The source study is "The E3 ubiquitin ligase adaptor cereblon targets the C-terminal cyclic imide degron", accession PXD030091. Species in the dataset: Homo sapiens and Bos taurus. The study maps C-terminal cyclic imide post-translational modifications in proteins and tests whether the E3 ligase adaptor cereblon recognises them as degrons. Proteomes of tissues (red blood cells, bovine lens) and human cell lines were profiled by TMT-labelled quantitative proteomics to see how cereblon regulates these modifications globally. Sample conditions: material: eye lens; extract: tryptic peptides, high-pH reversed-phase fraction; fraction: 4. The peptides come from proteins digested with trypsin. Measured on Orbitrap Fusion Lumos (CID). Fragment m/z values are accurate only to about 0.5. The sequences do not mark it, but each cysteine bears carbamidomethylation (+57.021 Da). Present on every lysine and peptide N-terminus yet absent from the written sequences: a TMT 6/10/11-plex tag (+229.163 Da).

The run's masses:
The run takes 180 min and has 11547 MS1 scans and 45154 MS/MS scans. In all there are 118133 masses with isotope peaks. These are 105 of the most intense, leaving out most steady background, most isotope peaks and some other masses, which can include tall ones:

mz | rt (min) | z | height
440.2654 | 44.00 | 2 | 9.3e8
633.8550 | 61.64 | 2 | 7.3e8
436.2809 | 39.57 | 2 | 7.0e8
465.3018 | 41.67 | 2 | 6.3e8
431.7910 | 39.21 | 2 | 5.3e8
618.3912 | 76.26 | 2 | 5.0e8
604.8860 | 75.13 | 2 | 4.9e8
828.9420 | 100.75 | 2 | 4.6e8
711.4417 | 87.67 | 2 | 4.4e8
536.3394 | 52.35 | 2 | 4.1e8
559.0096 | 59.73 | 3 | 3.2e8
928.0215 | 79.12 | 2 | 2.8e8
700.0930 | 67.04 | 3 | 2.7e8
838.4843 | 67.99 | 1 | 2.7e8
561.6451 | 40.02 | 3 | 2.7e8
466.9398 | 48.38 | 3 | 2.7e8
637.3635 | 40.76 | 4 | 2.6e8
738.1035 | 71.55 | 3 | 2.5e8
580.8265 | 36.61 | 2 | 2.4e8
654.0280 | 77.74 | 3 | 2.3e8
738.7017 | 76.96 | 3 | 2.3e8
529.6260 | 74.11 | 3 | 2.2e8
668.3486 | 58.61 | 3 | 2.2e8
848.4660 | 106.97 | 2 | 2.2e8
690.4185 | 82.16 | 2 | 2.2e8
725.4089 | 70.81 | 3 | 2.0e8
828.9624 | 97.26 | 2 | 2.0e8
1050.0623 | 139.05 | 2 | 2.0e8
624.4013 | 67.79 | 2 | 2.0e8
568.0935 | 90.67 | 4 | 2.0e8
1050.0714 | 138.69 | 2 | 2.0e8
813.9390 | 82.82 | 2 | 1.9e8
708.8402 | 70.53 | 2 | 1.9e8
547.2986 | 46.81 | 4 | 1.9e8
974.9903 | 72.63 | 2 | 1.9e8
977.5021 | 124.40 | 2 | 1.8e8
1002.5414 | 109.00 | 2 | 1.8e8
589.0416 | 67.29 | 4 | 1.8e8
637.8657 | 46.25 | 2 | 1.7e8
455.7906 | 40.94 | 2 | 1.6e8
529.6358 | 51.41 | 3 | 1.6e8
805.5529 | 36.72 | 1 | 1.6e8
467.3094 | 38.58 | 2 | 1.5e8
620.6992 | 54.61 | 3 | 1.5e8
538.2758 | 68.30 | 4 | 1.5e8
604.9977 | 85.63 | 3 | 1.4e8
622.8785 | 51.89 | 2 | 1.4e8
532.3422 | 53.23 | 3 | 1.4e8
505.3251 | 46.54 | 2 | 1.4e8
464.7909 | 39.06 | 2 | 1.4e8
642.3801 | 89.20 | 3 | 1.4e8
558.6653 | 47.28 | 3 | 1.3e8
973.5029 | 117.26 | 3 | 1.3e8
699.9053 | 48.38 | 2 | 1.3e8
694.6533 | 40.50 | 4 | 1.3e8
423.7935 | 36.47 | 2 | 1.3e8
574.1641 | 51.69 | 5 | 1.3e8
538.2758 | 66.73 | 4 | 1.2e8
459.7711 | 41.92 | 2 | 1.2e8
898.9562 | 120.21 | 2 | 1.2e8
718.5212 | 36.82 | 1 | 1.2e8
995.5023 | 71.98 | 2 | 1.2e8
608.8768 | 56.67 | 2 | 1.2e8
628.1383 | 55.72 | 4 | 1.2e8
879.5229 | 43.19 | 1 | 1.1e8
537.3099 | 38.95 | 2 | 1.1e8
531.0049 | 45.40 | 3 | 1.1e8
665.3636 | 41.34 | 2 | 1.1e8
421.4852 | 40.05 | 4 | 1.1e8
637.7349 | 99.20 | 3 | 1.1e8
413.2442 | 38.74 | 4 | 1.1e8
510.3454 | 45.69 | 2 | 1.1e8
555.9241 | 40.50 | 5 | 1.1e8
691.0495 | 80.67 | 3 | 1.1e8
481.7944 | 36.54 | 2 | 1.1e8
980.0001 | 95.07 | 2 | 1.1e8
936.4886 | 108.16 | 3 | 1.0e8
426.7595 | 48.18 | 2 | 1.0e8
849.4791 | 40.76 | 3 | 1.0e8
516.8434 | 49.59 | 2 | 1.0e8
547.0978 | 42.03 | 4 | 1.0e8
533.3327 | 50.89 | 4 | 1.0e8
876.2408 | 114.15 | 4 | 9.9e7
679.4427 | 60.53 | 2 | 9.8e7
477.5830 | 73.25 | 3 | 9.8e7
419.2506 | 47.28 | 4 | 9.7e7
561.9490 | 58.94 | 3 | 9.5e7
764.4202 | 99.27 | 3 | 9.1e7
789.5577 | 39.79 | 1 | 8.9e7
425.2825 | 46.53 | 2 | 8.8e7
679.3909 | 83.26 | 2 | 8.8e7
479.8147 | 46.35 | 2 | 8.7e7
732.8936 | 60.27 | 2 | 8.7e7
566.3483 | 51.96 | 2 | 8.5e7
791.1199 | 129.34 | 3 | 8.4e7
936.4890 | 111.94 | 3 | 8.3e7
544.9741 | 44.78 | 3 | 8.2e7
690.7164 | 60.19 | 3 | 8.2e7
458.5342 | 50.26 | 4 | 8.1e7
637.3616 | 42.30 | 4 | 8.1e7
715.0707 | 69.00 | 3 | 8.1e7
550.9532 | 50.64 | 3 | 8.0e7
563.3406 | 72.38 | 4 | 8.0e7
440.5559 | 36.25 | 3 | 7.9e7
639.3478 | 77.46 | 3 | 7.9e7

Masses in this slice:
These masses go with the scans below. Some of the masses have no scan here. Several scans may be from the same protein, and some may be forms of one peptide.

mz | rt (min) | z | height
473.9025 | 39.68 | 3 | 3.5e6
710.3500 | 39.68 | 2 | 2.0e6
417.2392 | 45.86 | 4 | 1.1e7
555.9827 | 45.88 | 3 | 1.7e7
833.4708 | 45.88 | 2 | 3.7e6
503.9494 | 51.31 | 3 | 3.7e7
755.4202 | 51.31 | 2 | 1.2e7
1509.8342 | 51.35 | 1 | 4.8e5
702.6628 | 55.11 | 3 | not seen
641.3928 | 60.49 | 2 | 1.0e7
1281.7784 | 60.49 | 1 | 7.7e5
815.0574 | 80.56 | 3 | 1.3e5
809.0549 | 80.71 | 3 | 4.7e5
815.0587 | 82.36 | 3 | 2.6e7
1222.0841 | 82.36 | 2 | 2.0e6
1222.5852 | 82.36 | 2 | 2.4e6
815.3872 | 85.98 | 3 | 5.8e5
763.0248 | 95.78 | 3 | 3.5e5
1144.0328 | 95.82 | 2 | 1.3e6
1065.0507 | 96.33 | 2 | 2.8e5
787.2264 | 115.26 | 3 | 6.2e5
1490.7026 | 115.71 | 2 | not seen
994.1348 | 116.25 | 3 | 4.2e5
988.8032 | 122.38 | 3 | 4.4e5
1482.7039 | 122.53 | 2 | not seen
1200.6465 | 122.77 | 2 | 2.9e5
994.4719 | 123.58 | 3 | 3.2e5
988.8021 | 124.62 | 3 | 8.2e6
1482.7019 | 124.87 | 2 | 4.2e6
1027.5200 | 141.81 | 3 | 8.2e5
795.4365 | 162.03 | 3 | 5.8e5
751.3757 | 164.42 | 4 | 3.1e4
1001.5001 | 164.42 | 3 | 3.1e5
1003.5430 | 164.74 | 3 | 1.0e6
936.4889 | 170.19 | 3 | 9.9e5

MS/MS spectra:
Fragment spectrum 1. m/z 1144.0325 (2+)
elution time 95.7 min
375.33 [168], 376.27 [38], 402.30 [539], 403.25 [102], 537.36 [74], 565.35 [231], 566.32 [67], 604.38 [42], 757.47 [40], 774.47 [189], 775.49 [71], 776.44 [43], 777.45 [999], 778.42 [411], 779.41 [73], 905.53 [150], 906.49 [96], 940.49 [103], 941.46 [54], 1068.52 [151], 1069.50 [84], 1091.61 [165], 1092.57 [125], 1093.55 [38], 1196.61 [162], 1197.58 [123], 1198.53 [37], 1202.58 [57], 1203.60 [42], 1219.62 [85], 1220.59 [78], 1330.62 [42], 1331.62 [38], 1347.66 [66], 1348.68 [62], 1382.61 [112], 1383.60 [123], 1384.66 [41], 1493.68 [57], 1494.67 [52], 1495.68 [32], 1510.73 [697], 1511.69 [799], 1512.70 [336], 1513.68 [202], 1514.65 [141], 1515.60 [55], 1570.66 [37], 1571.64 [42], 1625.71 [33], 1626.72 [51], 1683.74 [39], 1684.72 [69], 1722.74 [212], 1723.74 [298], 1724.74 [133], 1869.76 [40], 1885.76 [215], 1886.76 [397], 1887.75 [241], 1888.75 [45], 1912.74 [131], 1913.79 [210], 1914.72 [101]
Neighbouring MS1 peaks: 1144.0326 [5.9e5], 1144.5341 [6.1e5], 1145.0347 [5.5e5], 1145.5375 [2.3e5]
Proposed sequence: GDYPDYQQWMGLNDSIR [very strong, 99%]
Annotated peaks: y3 at 375.33 | y5 at 604.38 | y7 at 774.47 | y8 at 905.53 | y9 at 1091.61 | y10 at 1219.62 | y11 at 1347.66 | y12 at 1510.73 | y13 at 1625.71 | y14 at 1722.74 | y15 at 1885.76 | b2 at 402.30 | b3 at 565.35 | b5 at 777.45 | b6 at 940.49 | b7 at 1068.52 | b8 at 1196.61 | b9 at 1382.61 | b11 at 1570.66 | b12 at 1683.74 | y7-NH3 at 757.47 | y10-NH3 at 1202.58 | y11-NH3 at 1330.62 | y12-NH3 at 1493.68 | a3 at 537.36 | y3 iso1 at 376.27 | b2 iso1 at 403.25 | b3 iso1 at 566.32 | y7 iso1 at 775.49 | b5 iso1 at 778.42 | y8 iso1 at 906.49 | b6 iso1 at 941.46 | b7 iso1 at 1069.50 | y9 iso1 at 1092.57 | b8 iso1 at 1197.58 | y10-NH3 iso1 at 1203.60 | y10 iso1 at 1220.59 | y11-NH3 iso1 at 1331.62 | y11 iso1 at 1348.68 | y12-NH3 iso1 at 1494.67 | y12 iso1 at 1511.69 | b11 iso1 at 1571.64

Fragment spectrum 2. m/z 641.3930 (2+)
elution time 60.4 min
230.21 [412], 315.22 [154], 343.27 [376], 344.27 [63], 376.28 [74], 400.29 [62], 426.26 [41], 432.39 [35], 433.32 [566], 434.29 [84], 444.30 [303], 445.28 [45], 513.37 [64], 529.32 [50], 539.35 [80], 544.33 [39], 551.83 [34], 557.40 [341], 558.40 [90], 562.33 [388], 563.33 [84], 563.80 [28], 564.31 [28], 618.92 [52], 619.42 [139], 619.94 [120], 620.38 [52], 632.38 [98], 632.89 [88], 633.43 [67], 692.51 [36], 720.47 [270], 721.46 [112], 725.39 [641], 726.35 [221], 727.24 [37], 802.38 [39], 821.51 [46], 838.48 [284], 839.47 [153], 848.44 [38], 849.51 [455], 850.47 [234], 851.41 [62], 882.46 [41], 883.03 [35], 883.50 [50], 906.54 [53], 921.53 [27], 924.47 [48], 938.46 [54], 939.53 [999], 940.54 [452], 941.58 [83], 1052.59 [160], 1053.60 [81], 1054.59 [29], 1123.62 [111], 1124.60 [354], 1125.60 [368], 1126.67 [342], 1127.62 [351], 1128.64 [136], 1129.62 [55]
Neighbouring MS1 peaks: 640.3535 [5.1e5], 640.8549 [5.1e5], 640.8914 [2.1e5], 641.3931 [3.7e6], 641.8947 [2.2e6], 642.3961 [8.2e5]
Proposed sequence: LTIYEGK [strong, 90%]; else ITLYEGK [very weak, 5%]
Annotated peaks for the first candidate: y1 at 376.28 | y2 at 433.32 | y3 at 562.33 | y4 at 725.39 | y5 at 838.48 | y6 at 939.53 | b1 at 343.27 | b2 at 444.30 | b3 at 557.40 | b4 at 720.47 | b5 at 849.51 | b6 at 906.54 | y3-H2O at 544.33 | y6-H2O at 921.53 | b2-H2O at 426.26 | b3-H2O at 539.35 | a1 at 315.22 | a3 at 529.32 | a4 at 692.51 | p-H2O 2+ at 632.38 | y2 iso1 at 434.29 | b2 iso1 at 445.28 | b3 iso1 at 558.40 | y3 iso1 at 563.33 | b4 iso1 at 721.46 | y4 iso1 at 726.35 | y5 iso1 at 839.47 | b5 iso1 at 850.47 | y6 iso1 at 940.54

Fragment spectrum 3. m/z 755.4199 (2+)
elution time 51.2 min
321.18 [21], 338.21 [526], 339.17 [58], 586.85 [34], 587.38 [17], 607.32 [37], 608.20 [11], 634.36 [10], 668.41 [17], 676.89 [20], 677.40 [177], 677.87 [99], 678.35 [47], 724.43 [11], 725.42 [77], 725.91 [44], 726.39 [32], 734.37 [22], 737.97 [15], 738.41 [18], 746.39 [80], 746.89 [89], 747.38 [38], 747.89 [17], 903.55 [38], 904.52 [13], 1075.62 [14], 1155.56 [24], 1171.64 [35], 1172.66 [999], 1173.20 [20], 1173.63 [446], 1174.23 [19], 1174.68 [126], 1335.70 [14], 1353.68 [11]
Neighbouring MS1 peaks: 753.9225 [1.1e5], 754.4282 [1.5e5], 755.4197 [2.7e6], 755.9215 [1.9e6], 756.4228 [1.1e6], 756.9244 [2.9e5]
Proposed sequence: QYLLRPGDYR [very strong, 99%]
Annotated peaks: y2 at 338.21 | y5 at 607.32 | b3 at 634.36 | b5 at 903.55 | b8 at 1172.66 | b8 2+ at 586.85 | b9 at 1335.70 | y2-NH3 at 321.18 | b8-NH3 at 1155.56 | y5 iso1 at 608.20 | b5 iso1 at 904.52

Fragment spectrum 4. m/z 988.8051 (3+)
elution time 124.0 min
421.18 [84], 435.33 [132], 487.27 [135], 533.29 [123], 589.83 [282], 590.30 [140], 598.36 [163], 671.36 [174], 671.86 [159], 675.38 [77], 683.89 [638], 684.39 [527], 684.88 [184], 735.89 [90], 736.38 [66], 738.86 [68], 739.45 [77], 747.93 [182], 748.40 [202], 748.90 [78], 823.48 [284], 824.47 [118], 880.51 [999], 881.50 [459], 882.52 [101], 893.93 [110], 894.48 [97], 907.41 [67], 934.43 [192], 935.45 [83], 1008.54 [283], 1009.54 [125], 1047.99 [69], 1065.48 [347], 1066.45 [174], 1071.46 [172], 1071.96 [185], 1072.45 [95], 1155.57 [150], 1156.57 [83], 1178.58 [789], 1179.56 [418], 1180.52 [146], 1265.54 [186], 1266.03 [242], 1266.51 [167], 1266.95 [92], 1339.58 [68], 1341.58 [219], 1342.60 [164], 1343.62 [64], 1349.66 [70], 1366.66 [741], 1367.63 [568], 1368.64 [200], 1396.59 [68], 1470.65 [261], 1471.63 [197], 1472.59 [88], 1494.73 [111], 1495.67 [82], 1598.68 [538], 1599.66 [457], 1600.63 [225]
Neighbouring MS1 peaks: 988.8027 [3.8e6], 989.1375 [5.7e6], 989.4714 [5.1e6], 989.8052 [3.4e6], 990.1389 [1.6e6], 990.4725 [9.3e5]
Proposed sequence: VDSGCWMLYEQPNFQGPQYFLR [weak, 50%]; else VDSGCWMIYEQPNFQGPQYFLR [weak, 50%]
Annotated peaks for the first candidate: y3 at 435.33 | y4 at 598.36 | y6 at 823.48 | y7 at 880.51 | y8 at 1008.54 | y9 at 1155.57 | y11 at 1366.66 | y11 2+ at 683.89 | y12 at 1494.73 | y12 2+ at 747.93 | y14 2+ at 893.93 | b5 at 748.40 | b6 at 934.43 | b7 at 1065.48 | b7 2+ at 533.29 | b8 at 1178.58 | b8 2+ at 589.83 | b9 at 1341.58 | b9 2+ at 671.36 | b10 at 1470.65 | b11 at 1598.68 | b16 2+ at 1071.96 | b19 2+ at 1266.03 | b20 2+ at 1339.58 | y11-NH3 at 1349.66 | y12-H2O 2+ at 738.86 | y6 iso1 at 824.47 | y7 iso1 at 881.50 | b6 iso1 at 935.45 | y8 iso1 at 1009.54 | b7 iso1 at 1066.45 | y9 iso1 at 1156.57 | b8 iso1 at 1179.56 | b9 iso1 at 1342.60 | y11 iso1 at 1367.63 | b10 iso1 at 1471.63 | y12 iso1 at 1495.67 | b11 iso1 at 1599.66

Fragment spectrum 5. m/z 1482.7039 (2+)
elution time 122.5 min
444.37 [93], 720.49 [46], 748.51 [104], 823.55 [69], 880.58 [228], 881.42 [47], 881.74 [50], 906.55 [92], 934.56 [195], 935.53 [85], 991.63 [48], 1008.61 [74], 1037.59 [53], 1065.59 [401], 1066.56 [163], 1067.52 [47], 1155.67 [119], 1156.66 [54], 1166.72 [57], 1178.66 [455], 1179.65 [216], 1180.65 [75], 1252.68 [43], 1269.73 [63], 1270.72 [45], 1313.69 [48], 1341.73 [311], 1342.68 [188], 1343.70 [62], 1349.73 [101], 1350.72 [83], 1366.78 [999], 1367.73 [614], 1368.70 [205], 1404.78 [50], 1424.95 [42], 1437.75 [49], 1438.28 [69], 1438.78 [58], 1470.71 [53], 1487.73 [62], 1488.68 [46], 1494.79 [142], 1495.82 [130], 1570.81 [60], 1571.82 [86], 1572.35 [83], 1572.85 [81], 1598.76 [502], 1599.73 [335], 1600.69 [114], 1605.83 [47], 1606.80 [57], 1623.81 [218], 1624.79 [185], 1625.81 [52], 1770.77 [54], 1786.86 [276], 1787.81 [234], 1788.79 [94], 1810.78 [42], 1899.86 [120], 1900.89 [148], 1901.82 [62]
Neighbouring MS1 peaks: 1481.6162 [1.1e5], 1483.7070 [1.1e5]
Proposed sequence: VDSGCWMLYEQPNFQGPQYFLR [weak, 50%]; else VDSGCWMIYEQPNFQGPQYFLR [weak, 50%]
Annotated peaks for the first candidate: y6 at 823.55 | y7 at 880.58 | y8 at 1008.61 | y9 at 1155.67 | y10 at 1269.73 | y11 at 1366.78 | y12 at 1494.79 | y13 at 1623.81 | y14 at 1786.86 | y15 at 1899.86 | b2 at 444.37 | b5 at 748.51 | b6 at 934.56 | b7 at 1065.59 | b8 at 1178.66 | b9 at 1341.73 | b10 at 1470.71 | b11 at 1598.76 | y8-NH3 at 991.63 | y10-NH3 at 1252.68 | y11-NH3 at 1349.73 | y13-H2O at 1605.83 | y13-NH3 at 1606.80 | a5 at 720.49 | a6 at 906.55 | a7 at 1037.59 | a9 at 1313.69 | a11 at 1570.81 | y7 iso1 at 881.42 | b6 iso1 at 935.53 | b7 iso1 at 1066.56 | y9 iso1 at 1156.66 | b8 iso1 at 1179.65 | y10 iso1 at 1270.72 | b9 iso1 at 1342.68 | y11-NH3 iso1 at 1350.72 | y11 iso1 at 1367.73 | y12 iso1 at 1495.82 | b11 iso1 at 1599.73 | y13 iso1 at 1624.79 | y14 iso1 at 1787.81 | y15 iso1 at 1900.89

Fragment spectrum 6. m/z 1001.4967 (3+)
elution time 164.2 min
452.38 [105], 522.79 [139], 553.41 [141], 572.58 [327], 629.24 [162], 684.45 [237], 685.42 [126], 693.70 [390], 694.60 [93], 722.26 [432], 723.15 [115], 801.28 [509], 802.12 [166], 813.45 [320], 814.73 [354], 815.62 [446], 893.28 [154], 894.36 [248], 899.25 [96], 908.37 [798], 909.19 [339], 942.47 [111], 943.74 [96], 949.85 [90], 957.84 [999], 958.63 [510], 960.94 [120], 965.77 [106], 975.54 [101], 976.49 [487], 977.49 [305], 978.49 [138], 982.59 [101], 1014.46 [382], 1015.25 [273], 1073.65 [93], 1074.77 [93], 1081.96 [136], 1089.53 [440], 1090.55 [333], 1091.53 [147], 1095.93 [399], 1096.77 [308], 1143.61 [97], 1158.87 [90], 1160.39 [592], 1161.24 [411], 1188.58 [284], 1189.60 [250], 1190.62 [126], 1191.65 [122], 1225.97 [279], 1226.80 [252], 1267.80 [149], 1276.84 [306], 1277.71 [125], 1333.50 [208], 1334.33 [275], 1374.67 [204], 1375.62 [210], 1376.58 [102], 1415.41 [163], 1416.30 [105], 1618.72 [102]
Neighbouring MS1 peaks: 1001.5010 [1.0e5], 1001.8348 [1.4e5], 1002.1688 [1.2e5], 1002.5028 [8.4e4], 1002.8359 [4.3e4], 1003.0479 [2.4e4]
Proposed sequence: SEIHSFNVLEGWWVLYEMTNYR [very strong, 99%]
Annotated peaks: y3 at 452.38 | y4 at 553.41 | y5 at 684.45 | y6 at 813.45 | y7 at 976.49 | y8 at 1089.53 | y9 at 1188.58 | y10 at 1374.67 | b7 2+ at 522.79 | b8 at 1143.61 | b8 2+ at 572.58 | b9 2+ at 629.24 | b10 2+ at 693.70 | b11 2+ at 722.26 | b12 2+ at 814.73 | b13 2+ at 908.37 | b14 2+ at 957.84 | b15 2+ at 1014.46 | b16 2+ at 1095.93 | b17 2+ at 1160.39 | b18 2+ at 1225.97 | b20 2+ at 1333.50 | y5 iso1 at 685.42 | y7 iso1 at 977.49 | y8 iso1 at 1090.55 | y9 iso1 at 1189.60 | y10 iso1 at 1375.62

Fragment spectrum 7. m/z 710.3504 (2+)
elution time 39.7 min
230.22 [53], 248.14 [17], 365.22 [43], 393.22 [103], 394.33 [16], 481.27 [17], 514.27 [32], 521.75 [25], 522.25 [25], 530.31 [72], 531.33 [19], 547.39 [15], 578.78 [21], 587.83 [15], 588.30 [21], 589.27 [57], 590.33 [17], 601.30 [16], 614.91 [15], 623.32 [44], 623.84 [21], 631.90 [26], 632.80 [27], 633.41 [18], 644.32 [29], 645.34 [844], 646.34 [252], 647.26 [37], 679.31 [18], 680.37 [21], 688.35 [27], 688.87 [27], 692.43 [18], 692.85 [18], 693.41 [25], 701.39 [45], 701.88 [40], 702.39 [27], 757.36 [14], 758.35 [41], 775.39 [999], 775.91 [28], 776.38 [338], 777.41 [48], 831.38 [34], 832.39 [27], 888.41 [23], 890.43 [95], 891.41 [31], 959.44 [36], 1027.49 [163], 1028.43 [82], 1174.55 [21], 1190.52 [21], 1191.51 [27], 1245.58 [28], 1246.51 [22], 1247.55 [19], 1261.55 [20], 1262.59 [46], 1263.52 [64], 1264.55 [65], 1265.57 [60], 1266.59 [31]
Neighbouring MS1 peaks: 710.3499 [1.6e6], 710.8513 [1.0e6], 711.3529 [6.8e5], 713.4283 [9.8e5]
Proposed sequence: YHDWGATNAR [very strong, 99%]
Annotated peaks: y6 at 589.27 | y7 at 775.39 | y8 at 890.43 | y9 at 1027.49 | b1 at 393.22 | b2 at 530.31 | b3 at 645.34 | b4 at 831.38 | b5 at 888.41 | b6 at 959.44 | b8 at 1174.55 | b9 at 1245.58 | y7-H2O at 757.36 | y7-NH3 at 758.35 | a1 at 365.22 | p-H2O 2+ at 701.39 | b1 iso1 at 394.33 | b2 iso1 at 531.33 | y6 iso1 at 590.33 | b3 iso1 at 646.34 | y8 iso1 at 891.41 | y9 iso1 at 1028.43 | b9 iso1 at 1246.51

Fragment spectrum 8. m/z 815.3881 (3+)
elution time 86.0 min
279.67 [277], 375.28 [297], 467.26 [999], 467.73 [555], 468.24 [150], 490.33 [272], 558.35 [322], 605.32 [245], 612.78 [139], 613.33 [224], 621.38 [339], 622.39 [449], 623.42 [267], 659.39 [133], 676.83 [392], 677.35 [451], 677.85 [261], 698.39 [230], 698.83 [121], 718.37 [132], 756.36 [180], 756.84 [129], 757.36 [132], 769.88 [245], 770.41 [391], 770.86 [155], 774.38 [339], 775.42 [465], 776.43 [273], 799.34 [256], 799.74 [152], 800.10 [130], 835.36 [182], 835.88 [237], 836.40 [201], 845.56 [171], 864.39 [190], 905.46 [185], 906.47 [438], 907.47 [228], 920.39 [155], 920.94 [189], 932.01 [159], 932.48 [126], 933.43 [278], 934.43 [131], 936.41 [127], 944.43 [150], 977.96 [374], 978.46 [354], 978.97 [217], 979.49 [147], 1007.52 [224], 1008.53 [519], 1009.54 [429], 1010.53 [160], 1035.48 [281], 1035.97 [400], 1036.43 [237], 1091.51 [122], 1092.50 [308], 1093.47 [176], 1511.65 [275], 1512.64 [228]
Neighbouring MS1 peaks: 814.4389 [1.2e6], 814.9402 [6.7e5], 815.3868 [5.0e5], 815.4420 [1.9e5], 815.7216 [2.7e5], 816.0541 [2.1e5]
Proposed sequence: RGDYPDYQQWMGLN[Deamidated]DSIR [very strong, 98%]
Annotated peaks: y3 at 375.28 | y4 at 490.33 | y5 at 605.32 | y6 at 718.37 | y7 at 775.42 | y8 at 906.47 | y9 at 1092.50 | y12 at 1511.65 | y12 2+ at 756.36 | b3 at 558.35 | b3 2+ at 279.67 | b6 at 933.43 | b6 2+ at 467.26 | b8 2+ at 612.78 | b9 2+ at 676.83 | b10 2+ at 769.88 | b11 2+ at 835.88 | b12 2+ at 864.39 | b13 2+ at 920.94 | b14 2+ at 977.96 | b15 2+ at 1035.48 | a6 at 905.46 | y7 iso1 at 776.43 | y8 iso1 at 907.47 | b6 iso1 at 934.43 | y9 iso1 at 1093.47 | y12 iso1 at 1512.64

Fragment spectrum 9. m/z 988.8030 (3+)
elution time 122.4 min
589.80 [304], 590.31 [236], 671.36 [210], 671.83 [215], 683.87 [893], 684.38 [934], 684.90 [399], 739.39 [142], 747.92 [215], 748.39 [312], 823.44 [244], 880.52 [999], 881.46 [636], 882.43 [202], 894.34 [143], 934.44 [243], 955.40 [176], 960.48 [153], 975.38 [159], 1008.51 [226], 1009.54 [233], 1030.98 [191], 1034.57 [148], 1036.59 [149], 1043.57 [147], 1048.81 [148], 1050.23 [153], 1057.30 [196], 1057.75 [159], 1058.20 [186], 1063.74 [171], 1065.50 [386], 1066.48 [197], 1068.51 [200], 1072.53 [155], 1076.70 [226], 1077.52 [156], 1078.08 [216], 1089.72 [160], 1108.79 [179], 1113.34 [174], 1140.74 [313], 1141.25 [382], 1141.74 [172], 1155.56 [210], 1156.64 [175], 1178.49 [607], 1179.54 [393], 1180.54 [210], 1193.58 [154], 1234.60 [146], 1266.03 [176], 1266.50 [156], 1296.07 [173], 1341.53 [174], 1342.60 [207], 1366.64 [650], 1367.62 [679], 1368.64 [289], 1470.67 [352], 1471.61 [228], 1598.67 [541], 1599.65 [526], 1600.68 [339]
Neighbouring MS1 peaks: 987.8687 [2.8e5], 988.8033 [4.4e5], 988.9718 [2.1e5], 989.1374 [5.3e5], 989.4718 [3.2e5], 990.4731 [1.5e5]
Proposed sequence: VDSGCWMLYEQPNFQGPQYFLR [weak, 50%]; else VDSGCWMIYEQPNFQGPQYFLR [weak, 50%]
Annotated peaks for the first candidate: y6 at 823.44 | y7 at 880.52 | y8 at 1008.51 | y9 at 1155.56 | y11 at 1366.64 | y11 2+ at 683.87 | y12 2+ at 747.92 | b5 at 748.39 | b6 at 934.44 | b7 at 1065.50 | b8 at 1178.49 | b8 2+ at 589.80 | b9 at 1341.53 | b10 at 1470.67 | b11 at 1598.67 | b19 2+ at 1266.03 | y7 iso1 at 881.46 | b7 iso1 at 1066.48 | y9 iso1 at 1156.64 | b8 iso1 at 1179.54 | y11 iso1 at 1367.62 | b10 iso1 at 1471.61 | b11 iso1 at 1599.65

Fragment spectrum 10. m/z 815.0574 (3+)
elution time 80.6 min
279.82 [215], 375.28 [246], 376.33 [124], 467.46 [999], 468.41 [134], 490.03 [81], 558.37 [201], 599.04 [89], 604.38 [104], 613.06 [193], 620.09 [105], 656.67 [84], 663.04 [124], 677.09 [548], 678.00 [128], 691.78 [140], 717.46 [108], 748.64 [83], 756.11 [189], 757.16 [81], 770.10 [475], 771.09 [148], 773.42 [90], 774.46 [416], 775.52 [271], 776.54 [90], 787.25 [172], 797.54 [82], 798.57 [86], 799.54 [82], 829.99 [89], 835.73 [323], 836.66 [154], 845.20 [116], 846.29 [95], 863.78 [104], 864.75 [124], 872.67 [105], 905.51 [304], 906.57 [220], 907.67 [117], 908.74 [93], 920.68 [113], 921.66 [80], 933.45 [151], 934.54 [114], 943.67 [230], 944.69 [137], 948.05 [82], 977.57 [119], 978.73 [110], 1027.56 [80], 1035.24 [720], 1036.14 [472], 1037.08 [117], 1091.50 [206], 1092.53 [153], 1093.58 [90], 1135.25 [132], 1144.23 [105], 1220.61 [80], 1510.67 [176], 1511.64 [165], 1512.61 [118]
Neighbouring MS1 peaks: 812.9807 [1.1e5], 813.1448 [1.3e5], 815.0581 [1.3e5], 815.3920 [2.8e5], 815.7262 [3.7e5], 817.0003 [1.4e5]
Compared with scan 8, this peptide measures about 0.99 Da lighter. Recurring here: that scan's b9 2+, b10 2+, b11 2+, b13 2+, b14 2+, b15 2+, y3 and y12 2+.
Proposed sequence: RGDYPDYQQWMGLNDSIR [very strong, 99%]
Annotated peaks: y3 at 375.28 | y5 at 604.38 | y6 at 717.46 | y7 at 774.46 | y8 at 905.51 | y9 at 1091.50 | y12 at 1510.67 | y12 2+ at 756.11 | y15 2+ at 943.67 | b3 at 558.37 | b3 2+ at 279.82 | b6 at 933.45 | b6 2+ at 467.46 | b8 2+ at 613.06 | b9 2+ at 677.09 | b10 2+ at 770.10 | b11 2+ at 835.73 | b13 2+ at 920.68 | b14 2+ at 977.57 | b15 2+ at 1035.24 | b17 2+ at 1135.25 | y7 iso1 at 775.52 | y8 iso1 at 906.57 | b6 iso1 at 934.54 | y9 iso1 at 1092.53 | y12 iso1 at 1511.64

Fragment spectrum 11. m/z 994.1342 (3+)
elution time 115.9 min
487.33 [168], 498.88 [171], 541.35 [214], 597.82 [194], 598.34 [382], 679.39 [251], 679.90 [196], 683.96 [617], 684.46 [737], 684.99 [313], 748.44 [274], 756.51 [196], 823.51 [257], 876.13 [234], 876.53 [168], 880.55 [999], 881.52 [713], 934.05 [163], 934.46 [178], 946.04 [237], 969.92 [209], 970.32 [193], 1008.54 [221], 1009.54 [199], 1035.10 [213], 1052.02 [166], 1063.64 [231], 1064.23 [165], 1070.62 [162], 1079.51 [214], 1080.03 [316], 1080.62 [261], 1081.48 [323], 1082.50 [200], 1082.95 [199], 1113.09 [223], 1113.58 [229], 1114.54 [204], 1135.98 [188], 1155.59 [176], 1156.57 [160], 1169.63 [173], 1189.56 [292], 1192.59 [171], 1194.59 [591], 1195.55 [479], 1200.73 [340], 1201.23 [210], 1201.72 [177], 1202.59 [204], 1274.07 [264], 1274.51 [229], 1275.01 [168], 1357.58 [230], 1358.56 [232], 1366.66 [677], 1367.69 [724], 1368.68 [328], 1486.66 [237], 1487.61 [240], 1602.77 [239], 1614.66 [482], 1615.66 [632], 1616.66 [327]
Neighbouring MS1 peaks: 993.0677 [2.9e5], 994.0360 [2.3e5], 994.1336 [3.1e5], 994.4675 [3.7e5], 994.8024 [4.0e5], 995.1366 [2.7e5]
Proposed sequence: VDSGCWM[Oxidation]LYEQPNFQGPQYFLR [weak, 50%]; else VDSGCWM[Oxidation]IYEQPNFQGPQYFLR [weak, 50%]
Annotated peaks for the first candidate: y4 at 598.34 | y6 at 823.51 | y7 at 880.55 | y8 at 1008.54 | y9 at 1155.59 | y11 at 1366.66 | y11 2+ at 683.96 | b6 at 934.46 | b7 at 1081.48 | b8 at 1194.59 | b9 at 1357.58 | b10 at 1486.66 | b11 at 1614.66 | b16 2+ at 1079.51 | b19 2+ at 1274.07 | b16-H2O 2+ at 1070.62 | y7 iso1 at 881.52 | b7 iso1 at 1082.50 | y9 iso1 at 1156.57 | b8 iso1 at 1195.55 | b9 iso1 at 1358.56 | y11 iso1 at 1367.69 | b10 iso1 at 1487.61

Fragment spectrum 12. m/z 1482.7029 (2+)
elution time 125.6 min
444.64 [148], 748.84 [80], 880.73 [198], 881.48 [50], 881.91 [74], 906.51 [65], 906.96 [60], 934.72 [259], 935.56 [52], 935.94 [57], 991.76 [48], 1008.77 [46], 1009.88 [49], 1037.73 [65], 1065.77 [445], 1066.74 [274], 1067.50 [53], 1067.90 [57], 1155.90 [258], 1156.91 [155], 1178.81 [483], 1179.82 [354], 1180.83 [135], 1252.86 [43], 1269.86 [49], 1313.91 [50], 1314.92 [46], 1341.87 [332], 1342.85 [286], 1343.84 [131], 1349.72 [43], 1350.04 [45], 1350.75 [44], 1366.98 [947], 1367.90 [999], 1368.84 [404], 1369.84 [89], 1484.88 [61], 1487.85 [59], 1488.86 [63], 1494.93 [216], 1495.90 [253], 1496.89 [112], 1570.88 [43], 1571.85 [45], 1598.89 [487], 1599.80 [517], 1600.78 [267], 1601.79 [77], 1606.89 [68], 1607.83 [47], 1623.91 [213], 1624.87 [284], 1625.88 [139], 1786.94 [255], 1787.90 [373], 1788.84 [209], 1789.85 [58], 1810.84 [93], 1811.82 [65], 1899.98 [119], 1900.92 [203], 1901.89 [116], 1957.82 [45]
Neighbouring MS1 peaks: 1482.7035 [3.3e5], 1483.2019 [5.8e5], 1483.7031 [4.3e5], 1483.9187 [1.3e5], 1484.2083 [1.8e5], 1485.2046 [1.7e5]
Proposed sequence: VDSGCWMLYEQPNFQGPQYFLR [weak, 50%]; else VDSGCWMIYEQPNFQGPQYFLR [weak, 50%]
Annotated peaks for the first candidate: y7 at 880.73 | y8 at 1008.77 | y9 at 1155.90 | y10 at 1269.86 | y11 at 1366.98 | y12 at 1494.93 | y13 at 1623.91 | y14 at 1786.94 | y15 at 1899.98 | b2 at 444.64 | b6 at 934.72 | b7 at 1065.77 | b8 at 1178.81 | b9 at 1341.87 | b11 at 1598.89 | y8-NH3 at 991.76 | y10-NH3 at 1252.86 | y11-NH3 at 1350.04 | y13-NH3 at 1606.89 | a6 at 906.51 | a7 at 1037.73 | a9 at 1313.91 | a11 at 1570.88 | b6 iso1 at 935.56 | b7 iso1 at 1066.74 | y9 iso1 at 1156.91 | b8 iso1 at 1179.82 | b9 iso1 at 1342.85 | y11 iso1 at 1367.90 | b11 iso1 at 1599.80 | y13-NH3 iso1 at 1607.83

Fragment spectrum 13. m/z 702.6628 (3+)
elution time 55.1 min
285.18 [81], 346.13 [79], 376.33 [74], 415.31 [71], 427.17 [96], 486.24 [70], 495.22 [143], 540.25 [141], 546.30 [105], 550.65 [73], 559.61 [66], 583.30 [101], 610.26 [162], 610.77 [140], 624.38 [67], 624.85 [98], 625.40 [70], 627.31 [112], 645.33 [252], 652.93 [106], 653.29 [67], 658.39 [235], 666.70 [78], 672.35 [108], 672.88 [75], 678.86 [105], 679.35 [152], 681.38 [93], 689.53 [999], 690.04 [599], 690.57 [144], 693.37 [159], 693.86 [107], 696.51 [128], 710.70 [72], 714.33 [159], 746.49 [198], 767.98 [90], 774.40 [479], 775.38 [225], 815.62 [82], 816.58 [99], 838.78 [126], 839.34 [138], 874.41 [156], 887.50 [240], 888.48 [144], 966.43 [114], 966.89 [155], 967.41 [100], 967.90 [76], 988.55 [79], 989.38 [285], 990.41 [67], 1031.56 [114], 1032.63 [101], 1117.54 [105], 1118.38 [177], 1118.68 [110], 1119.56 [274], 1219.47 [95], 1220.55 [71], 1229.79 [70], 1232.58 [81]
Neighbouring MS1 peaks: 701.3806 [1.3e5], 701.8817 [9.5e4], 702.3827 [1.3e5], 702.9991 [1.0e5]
Proposed sequence: GQMVEITEDCSSLHDR [very strong, 99%]
Annotated peaks: y3 at 427.17 | y4 at 540.25 | y5 at 627.31 | y6 at 714.33 | y7 at 874.41 | y8 at 989.38 | y8 2+ at 495.22 | y9 at 1118.38 | y10 at 1219.47 | y11 2+ at 666.70 | b2 at 415.31 | b3 at 546.30 | b4 at 645.33 | b5 at 774.40 | b6 at 887.50 | b7 at 988.55 | b8 at 1117.54 | b9 at 1232.58 | b15 2+ at 966.89 | y8-H2O 2+ at 486.24 | y10 2+ or y5-NH3 at 610.26 | b5 iso1 at 775.38 | b6 iso1 at 888.48 | y8 iso1 at 990.41 | y10 iso1 at 1220.55

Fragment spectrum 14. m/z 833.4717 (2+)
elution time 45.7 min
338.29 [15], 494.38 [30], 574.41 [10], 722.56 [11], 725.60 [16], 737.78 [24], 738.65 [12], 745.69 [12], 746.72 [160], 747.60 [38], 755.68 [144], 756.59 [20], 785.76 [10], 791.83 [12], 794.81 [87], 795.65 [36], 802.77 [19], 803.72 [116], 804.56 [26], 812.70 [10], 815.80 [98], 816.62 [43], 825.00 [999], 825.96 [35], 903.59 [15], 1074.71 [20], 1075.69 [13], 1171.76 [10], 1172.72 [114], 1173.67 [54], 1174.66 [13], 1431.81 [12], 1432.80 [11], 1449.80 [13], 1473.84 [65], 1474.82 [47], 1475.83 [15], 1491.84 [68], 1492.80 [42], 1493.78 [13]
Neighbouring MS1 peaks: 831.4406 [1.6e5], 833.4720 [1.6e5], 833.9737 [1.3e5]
Relative to scan 3, this peptide measures about 156.10 Da heavier. Shared peaks include scan 3's b5 and b8. Shifted by that mass: scan 3's b9 to 1491.84 (b10 here), y2 to 494.38 (y3 here).
Proposed sequence: QYLLRPGDYRR [strong, 90%]
Annotated peaks: y3 at 494.38 | b5 at 903.59 | b8 at 1172.72 | b10 at 1491.84 | b10 2+ at 746.72 | b10-H2O at 1473.84 | b8 iso1 at 1173.67 | b10 iso1 at 1492.80

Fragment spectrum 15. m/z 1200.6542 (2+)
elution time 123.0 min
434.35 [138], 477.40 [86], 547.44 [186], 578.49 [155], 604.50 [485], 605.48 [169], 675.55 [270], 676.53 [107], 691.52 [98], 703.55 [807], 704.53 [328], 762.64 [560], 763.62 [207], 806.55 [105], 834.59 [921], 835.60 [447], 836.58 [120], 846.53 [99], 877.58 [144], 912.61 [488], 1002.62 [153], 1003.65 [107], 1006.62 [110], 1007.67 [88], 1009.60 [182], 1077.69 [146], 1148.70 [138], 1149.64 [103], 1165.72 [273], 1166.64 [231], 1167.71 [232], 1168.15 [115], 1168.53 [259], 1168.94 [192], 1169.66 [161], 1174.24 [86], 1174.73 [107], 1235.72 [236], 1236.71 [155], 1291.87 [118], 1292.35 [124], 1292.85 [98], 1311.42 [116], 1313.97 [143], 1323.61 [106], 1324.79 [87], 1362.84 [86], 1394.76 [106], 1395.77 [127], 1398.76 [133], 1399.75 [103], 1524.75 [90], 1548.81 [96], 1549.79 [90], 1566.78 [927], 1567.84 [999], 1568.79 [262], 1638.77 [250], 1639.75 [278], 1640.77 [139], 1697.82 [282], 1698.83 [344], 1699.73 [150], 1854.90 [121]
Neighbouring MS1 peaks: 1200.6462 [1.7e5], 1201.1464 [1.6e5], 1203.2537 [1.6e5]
Proposed sequence: GFLGVMPAYSAAEDALTTK [strong, 90%]
Annotated peaks: y2 at 477.40 | y3 at 578.49 | y4 at 691.52 | y5 at 762.64 | y6 at 877.58 | y7 at 1006.62 | y8 at 1077.69 | y9 at 1148.70 | y10 at 1235.72 | y11 at 1398.76 | y13 at 1566.78 | y14 at 1697.82 | b2 at 434.35 | b3 at 547.44 | b4 at 604.50 | b5 at 703.55 | b6 at 834.59 | b8 at 1002.62 | b9 at 1165.72 | b12 at 1394.76 | b14 at 1638.77 | a5 at 675.55 | a6 at 806.55 | b4 iso1 at 605.48 | b5 iso1 at 704.53 | y5 iso1 at 763.62 | b6 iso1 at 835.60 | b8 iso1 at 1003.65 | y7 iso1 at 1007.67 | y9 iso1 at 1149.64 | b9 iso1 at 1166.64 | y10 iso1 at 1236.71 | y11 iso1 at 1399.75 | y13 iso1 at 1567.84 | b14 iso1 at 1639.75 | y14 iso1 at 1698.83

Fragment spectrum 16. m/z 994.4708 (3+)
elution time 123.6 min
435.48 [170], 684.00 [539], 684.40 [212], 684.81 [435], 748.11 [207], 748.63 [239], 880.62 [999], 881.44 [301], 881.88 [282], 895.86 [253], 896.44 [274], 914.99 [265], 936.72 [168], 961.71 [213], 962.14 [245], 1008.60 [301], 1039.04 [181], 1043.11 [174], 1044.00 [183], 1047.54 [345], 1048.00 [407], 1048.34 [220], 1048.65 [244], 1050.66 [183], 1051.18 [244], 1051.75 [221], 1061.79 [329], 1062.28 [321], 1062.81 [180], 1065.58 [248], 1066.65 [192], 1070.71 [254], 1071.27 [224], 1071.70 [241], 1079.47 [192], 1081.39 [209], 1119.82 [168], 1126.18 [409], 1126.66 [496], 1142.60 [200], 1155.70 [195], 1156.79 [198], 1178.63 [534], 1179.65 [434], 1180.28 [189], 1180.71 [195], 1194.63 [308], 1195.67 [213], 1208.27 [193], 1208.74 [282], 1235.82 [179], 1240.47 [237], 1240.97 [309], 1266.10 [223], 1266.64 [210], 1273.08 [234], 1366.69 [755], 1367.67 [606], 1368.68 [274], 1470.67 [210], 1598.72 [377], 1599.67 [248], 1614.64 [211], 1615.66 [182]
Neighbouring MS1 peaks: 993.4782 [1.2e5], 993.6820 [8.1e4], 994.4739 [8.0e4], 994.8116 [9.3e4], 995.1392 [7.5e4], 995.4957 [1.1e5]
Proposed sequence: VDSGCWM[Oxidation]IYEQPNFQGPQYFLR at M+1 [moderate, 70%]; else VDSGCWM[Oxidation]IYEQPNYLGPQYFLR [very weak, 10%]; else VDSGCWM[Oxidation]LYEQPNFQGPQYFLR at M+1 [very weak, 5%]
Annotated peaks for the first candidate: y3 at 435.48 | y7 at 880.62 | y8 at 1008.60 | y9 at 1155.70 | y11 at 1366.69 | y11 2+ at 684.00 | y12 2+ at 748.11 | b7 at 1081.39 | b8 at 1194.63 | b11 at 1614.64 | b15 2+ at 1051.18 | b16 2+ at 1079.47 | b16-H2O 2+ at 1070.71 | y7 iso1 at 881.44 | b8 iso1 at 1195.67 | y11 iso1 at 1367.67 | b11 iso1 at 1615.66

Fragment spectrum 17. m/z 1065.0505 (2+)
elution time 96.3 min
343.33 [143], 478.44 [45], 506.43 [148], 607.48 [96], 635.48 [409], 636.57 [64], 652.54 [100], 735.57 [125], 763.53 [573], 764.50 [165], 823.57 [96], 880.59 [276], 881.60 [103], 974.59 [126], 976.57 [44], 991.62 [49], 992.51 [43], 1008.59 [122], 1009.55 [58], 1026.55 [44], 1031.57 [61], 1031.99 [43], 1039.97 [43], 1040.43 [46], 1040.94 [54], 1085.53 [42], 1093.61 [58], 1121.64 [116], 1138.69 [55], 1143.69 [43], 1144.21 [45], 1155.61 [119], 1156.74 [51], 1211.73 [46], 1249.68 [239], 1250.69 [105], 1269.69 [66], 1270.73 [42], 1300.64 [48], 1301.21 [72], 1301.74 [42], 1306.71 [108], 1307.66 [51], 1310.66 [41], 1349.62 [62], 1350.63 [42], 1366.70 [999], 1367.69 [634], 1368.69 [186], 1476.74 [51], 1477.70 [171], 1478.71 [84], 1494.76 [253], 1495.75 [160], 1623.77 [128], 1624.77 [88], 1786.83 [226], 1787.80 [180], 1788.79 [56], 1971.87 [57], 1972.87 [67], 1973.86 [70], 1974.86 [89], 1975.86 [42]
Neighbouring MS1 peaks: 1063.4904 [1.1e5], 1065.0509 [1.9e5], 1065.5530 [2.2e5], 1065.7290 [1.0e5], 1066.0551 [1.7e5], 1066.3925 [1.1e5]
Proposed sequence: IYEQPNFQGPQYFLR [strong, 90%]; else LYEQPNFQGPQYFLR [very weak, 5%]
Annotated peaks for the first candidate: y6 at 823.57 | y7 at 880.59 | y8 at 1008.59 | y9 at 1155.61 | y10 at 1269.69 | y11 at 1366.70 | y12 at 1494.76 | y13 at 1623.77 | y14 at 1786.83 | b1 at 343.33 | b2 at 506.43 | b4 at 763.53 | b6 at 974.59 | b7 at 1121.64 | b8 at 1249.68 | b9 at 1306.71 | y8-NH3 at 991.62 | y9-NH3 at 1138.69 | y12-H2O at 1476.74 | y12-NH3 at 1477.70 | a2 at 478.44 | a3 at 607.48 | a4 at 735.57 | a7 at 1093.61 | b3 or y10 2+ at 635.48 | b4 iso1 at 764.50 | y7 iso1 at 881.60 | y8 iso1 at 1009.55 | y9 iso1 at 1156.74 | b8 iso1 at 1250.69 | y10 iso1 at 1270.73 | b9 iso1 at 1307.66 | y11 iso1 at 1367.69 | y12-NH3 iso1 at 1478.71 | y12 iso1 at 1495.75 | y13 iso1 at 1624.77 | y14 iso1 at 1787.80

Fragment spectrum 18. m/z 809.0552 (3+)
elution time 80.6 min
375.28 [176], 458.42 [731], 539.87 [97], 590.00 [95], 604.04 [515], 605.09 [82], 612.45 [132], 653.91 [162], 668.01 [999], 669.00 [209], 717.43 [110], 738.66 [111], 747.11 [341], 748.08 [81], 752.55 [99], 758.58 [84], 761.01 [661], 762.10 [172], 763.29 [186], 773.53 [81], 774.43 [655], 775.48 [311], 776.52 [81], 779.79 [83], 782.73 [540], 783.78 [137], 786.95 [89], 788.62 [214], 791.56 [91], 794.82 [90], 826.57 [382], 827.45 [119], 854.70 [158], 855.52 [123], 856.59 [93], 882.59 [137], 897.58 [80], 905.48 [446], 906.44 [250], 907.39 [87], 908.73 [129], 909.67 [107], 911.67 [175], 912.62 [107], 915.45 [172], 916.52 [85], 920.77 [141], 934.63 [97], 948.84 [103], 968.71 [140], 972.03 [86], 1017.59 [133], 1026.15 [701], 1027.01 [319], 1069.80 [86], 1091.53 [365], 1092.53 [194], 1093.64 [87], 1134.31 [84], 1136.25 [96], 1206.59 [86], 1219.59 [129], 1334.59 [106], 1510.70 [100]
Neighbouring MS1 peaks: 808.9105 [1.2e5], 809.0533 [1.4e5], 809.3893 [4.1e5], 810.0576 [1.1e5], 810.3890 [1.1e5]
Relative to scan 10, this peptide measures about 18.01 Da lighter. Recurring here: scan 10's y3, y6, y7, y8, y9 and y12. Moved by the same mass, divided by the ion's charge: scan 10's b6 to 915.45, b6 2+ to 458.42, b8 2+ to 604.04, b9 2+ to 668.01, b10 2+ to 761.01.
Proposed sequence: RGDYPD[Dehydrated]YQQWMGLNDSIR [moderate, 70%]; else RGD[Dehydrated]YPDYQQWMGLNDSIR [very weak, 15%]; else something else [very weak, 15%]
Annotated peaks for the first candidate: y3 at 375.28 | y6 at 717.43 | y7 at 774.43 | y8 at 905.48 | y9 at 1091.53 | y10 at 1219.59 | y12 at 1510.70 | y15 2+ at 934.63 | b6 at 915.45 | b6 2+ at 458.42 | b7 2+ at 539.87 | b8 at 1206.59 | b8 2+ at 604.04 | b9 at 1334.59 | b9 2+ at 668.01 | b10 2+ at 761.01 | b11 2+ at 826.57 | b13 2+ at 911.67 | b14 2+ at 968.71 | b15 2+ at 1026.15 | b16 2+ at 1069.80 | b6-H2O at 897.58 | y7 iso1 at 775.48 | y8 iso1 at 906.44 | b6 iso1 at 916.52 | y9 iso1 at 1092.53

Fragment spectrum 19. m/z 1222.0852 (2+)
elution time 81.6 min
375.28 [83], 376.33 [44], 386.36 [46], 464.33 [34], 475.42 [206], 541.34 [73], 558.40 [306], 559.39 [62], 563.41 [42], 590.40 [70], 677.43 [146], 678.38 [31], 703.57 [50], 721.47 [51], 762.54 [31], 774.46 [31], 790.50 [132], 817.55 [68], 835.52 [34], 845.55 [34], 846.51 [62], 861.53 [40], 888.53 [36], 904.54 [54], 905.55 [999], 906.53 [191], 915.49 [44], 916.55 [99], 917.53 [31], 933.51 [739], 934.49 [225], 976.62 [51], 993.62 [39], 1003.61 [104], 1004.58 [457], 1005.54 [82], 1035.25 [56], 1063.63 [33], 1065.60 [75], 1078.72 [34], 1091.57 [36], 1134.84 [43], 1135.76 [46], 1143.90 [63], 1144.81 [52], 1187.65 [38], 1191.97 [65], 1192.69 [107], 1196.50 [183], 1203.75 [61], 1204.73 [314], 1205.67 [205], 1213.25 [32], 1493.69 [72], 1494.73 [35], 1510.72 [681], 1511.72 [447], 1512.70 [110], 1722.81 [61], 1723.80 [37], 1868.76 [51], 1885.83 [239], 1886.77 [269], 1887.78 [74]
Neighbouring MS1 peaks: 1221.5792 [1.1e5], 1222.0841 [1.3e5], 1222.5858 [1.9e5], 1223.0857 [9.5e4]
The same neutral mass as scan 10, in a different charge state. The peaks in common include scan 10's b3, b6, y3, y7, y8, y9 and y12.
Proposed sequence: RGDYPDYQQWMGLNDSIR [very strong, 99%]
Annotated peaks: y3 at 375.28 | y7 at 774.46 | y8 at 905.55 | y9 at 1091.57 | y12 at 1510.72 | y14 at 1722.81 | y15 at 1885.83 | b1 at 386.36 | b3 at 558.40 | b4 at 721.47 | b6 at 933.51 | y8-NH3 at 888.53 | y12-NH3 at 1493.69 | b3-NH3 at 541.34 | b6-H2O at 915.49 | b6-NH3 at 916.55 | a5 at 790.50 | a8 at 1196.50 | p-H2O 2+ at 1213.25 | b3 iso1 at 559.39 | y8 iso1 at 906.53 | b6-NH3 iso1 at 917.53 | b6 iso1 at 934.49 | y12-NH3 iso1 at 1494.73 | y12 iso1 at 1511.72 | y14 iso1 at 1723.80 | y15 iso1 at 1886.77

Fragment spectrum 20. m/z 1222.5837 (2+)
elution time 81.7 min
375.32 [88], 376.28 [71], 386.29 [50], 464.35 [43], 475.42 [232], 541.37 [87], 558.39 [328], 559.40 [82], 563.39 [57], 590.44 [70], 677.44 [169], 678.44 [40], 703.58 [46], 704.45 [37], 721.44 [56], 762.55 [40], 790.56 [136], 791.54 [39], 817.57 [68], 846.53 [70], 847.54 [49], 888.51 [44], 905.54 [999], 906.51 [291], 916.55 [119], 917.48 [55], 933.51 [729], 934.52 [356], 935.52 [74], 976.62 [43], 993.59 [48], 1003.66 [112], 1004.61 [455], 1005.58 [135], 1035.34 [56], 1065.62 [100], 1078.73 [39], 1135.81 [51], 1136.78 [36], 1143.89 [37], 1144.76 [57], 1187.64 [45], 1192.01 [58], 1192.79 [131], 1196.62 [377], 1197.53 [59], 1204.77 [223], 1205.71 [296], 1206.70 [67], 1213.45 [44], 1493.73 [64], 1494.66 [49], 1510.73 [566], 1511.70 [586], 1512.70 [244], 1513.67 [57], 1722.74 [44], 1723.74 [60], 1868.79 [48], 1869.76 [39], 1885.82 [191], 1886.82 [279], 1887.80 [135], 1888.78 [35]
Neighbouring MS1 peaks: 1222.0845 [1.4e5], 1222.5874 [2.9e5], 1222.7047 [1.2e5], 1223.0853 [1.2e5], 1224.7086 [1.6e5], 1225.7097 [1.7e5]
Proposed sequence: RGDYPDYQQ[Deamidated]WMGLNDSIR [weak, 40%]; else RGDYPDYQQWMGLNDSIR at M+1 [very weak, 20%]; else RGDYPDYQ[Deamidated]QWMGLNDSIR [very weak, 15%]; else RGDYPDYQQWMGLN[Deamidated]DSIR [very weak, 10%]
Annotated peaks for the first candidate: y3 at 375.32 | y8 at 905.54 | y12 at 1511.70 | y14 at 1723.74 | y15 at 1886.82 | b1 at 386.29 | b3 at 558.39 | b4 at 721.44 | b6 at 933.51 | b9 2+ at 677.44 | y8-NH3 at 888.51 | y12-H2O at 1493.73 | y15-H2O at 1868.79 | b3-NH3 at 541.37 | b6-NH3 at 916.55 | a5 at 790.56 | a8 at 1196.62 | b3 iso1 at 559.40 | y8 iso1 at 906.51 | b6-NH3 iso1 at 917.48 | b6 iso1 at 934.52 | y12 iso1 at 1512.70 | y15-H2O iso1 at 1869.76 | y15 iso1 at 1887.80

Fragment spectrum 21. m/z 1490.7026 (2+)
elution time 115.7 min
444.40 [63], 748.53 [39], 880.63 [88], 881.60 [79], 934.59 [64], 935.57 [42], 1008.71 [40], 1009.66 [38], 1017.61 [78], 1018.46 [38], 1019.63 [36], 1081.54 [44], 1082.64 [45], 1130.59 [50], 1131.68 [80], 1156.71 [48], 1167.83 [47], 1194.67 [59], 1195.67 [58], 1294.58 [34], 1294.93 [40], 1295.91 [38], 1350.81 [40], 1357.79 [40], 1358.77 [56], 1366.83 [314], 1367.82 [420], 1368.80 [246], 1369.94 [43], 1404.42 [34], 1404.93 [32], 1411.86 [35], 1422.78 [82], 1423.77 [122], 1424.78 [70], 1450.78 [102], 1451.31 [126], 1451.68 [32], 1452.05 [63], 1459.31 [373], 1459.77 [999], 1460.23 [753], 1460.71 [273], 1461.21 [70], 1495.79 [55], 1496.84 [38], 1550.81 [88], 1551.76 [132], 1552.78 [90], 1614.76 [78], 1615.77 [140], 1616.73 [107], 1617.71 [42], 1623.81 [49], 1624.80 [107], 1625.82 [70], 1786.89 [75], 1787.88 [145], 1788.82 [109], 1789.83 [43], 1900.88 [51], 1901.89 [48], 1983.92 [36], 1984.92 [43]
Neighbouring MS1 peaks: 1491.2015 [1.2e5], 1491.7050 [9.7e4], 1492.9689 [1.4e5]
Proposed sequence: VDSGCWM[Oxidation]LYEQPNFQGPQYFLR [weak, 45%]; else VDSGCWM[Oxidation]IYEQPNFQGPQYFLR [weak, 45%]
Annotated peaks for the first candidate: y7 at 880.63 | y8 at 1008.71 | y11 at 1366.83 | y13 at 1623.81 | y14 at 1786.89 | b2 at 444.40 | b5 at 748.53 | b6 at 934.59 | b7 at 1081.54 | b8 at 1194.67 | b9 at 1357.79 | b11 at 1614.76 | b6 iso1 at 935.57

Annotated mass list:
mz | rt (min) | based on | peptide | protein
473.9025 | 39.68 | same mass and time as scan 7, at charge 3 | YHDWGATNAR | CRYGF
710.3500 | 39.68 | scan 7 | YHDWGATNAR | CRYGF
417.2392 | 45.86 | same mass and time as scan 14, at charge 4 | QYLLRPGDYRR | CRYGF (or a close relative)
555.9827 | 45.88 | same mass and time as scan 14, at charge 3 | QYLLRPGDYRR | CRYGF (or a close relative)
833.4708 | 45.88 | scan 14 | QYLLRPGDYRR | CRYGF (or a close relative)
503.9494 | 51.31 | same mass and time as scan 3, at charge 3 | QYLLRPGDYR | CRYGF (or a close relative)
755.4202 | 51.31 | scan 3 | QYLLRPGDYR | CRYGF (or a close relative)
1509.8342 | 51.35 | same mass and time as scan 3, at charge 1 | QYLLRPGDYR | CRYGF (or a close relative)
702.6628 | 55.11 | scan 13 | GQMVEITEDCSSLHDR | CRYGF
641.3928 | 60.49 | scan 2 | LTIYEGK | DYNC1H1 (or a close relative)
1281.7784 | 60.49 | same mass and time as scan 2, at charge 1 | LTIYEGK | DYNC1H1 (or a close relative)
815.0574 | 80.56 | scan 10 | RGDYPDYQQWMGLNDSIR | CRYGF
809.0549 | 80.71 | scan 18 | RGDYPD[Dehydrated]YQQWMGLNDSIR (site uncertain) | CRYGF
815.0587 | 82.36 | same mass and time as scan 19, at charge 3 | RGDYPDYQQWMGLNDSIR | CRYGF
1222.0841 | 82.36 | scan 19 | RGDYPDYQQWMGLNDSIR | CRYGF
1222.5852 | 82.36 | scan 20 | RGDYPDYQQ[Deamidated]WMGLNDSIR (uncertain) | CRYGF
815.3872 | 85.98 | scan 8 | RGDYPDYQQWMGLN[Deamidated]DSIR | CRYGF
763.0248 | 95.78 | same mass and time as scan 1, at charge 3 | GDYPDYQQWMGLNDSIR | CRYGF
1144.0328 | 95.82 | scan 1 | GDYPDYQQWMGLNDSIR | CRYGF
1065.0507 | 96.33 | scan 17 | IYEQPNFQGPQYFLR | CRYGF
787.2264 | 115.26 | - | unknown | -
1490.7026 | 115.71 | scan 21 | VDSGCWM[Oxidation]LYEQPNFQGPQYFLR (I or L uncertain) | CRYGF
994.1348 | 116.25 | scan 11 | VDSGCWM[Oxidation]LYEQPNFQGPQYFLR (I or L uncertain) | CRYGF
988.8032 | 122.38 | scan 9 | VDSGCWMLYEQPNFQGPQYFLR (I or L uncertain) | CRYGF
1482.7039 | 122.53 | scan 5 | VDSGCWMLYEQPNFQGPQYFLR (I or L uncertain) | CRYGF
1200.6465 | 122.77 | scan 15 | GFLGVMPAYSAAEDALTTK | CRYM
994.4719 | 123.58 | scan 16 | VDSGCWM[Oxidation]IYEQPNFQGPQYFLR at M+1 (uncertain) | CRYGF, if the peptide is right
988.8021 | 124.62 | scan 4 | VDSGCWMLYEQPNFQGPQYFLR (I or L uncertain) | CRYGF
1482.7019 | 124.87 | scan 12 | VDSGCWMLYEQPNFQGPQYFLR (I or L uncertain) | CRYGF
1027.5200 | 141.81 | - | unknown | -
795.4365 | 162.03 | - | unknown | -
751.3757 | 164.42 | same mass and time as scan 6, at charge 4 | SEIHSFNVLEGWWVLYEMTNYR | CRYGF
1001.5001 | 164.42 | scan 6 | SEIHSFNVLEGWWVLYEMTNYR | CRYGF
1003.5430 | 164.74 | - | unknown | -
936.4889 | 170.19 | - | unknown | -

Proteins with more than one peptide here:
- Scans 1, 3, 4, 5, 6, 7, 8, 9, 10, 11, 12, 13, 14, 17, 18, 19, 20 and 21: 9 peptides of Gamma-crystallin F (CRYGF, P23005). These scans cover residues 38-77, 100-115, 119-140 and 143-163 of its 174 residues. 2 of the peptides could also come from a close relative. Scan 16 may belong here too.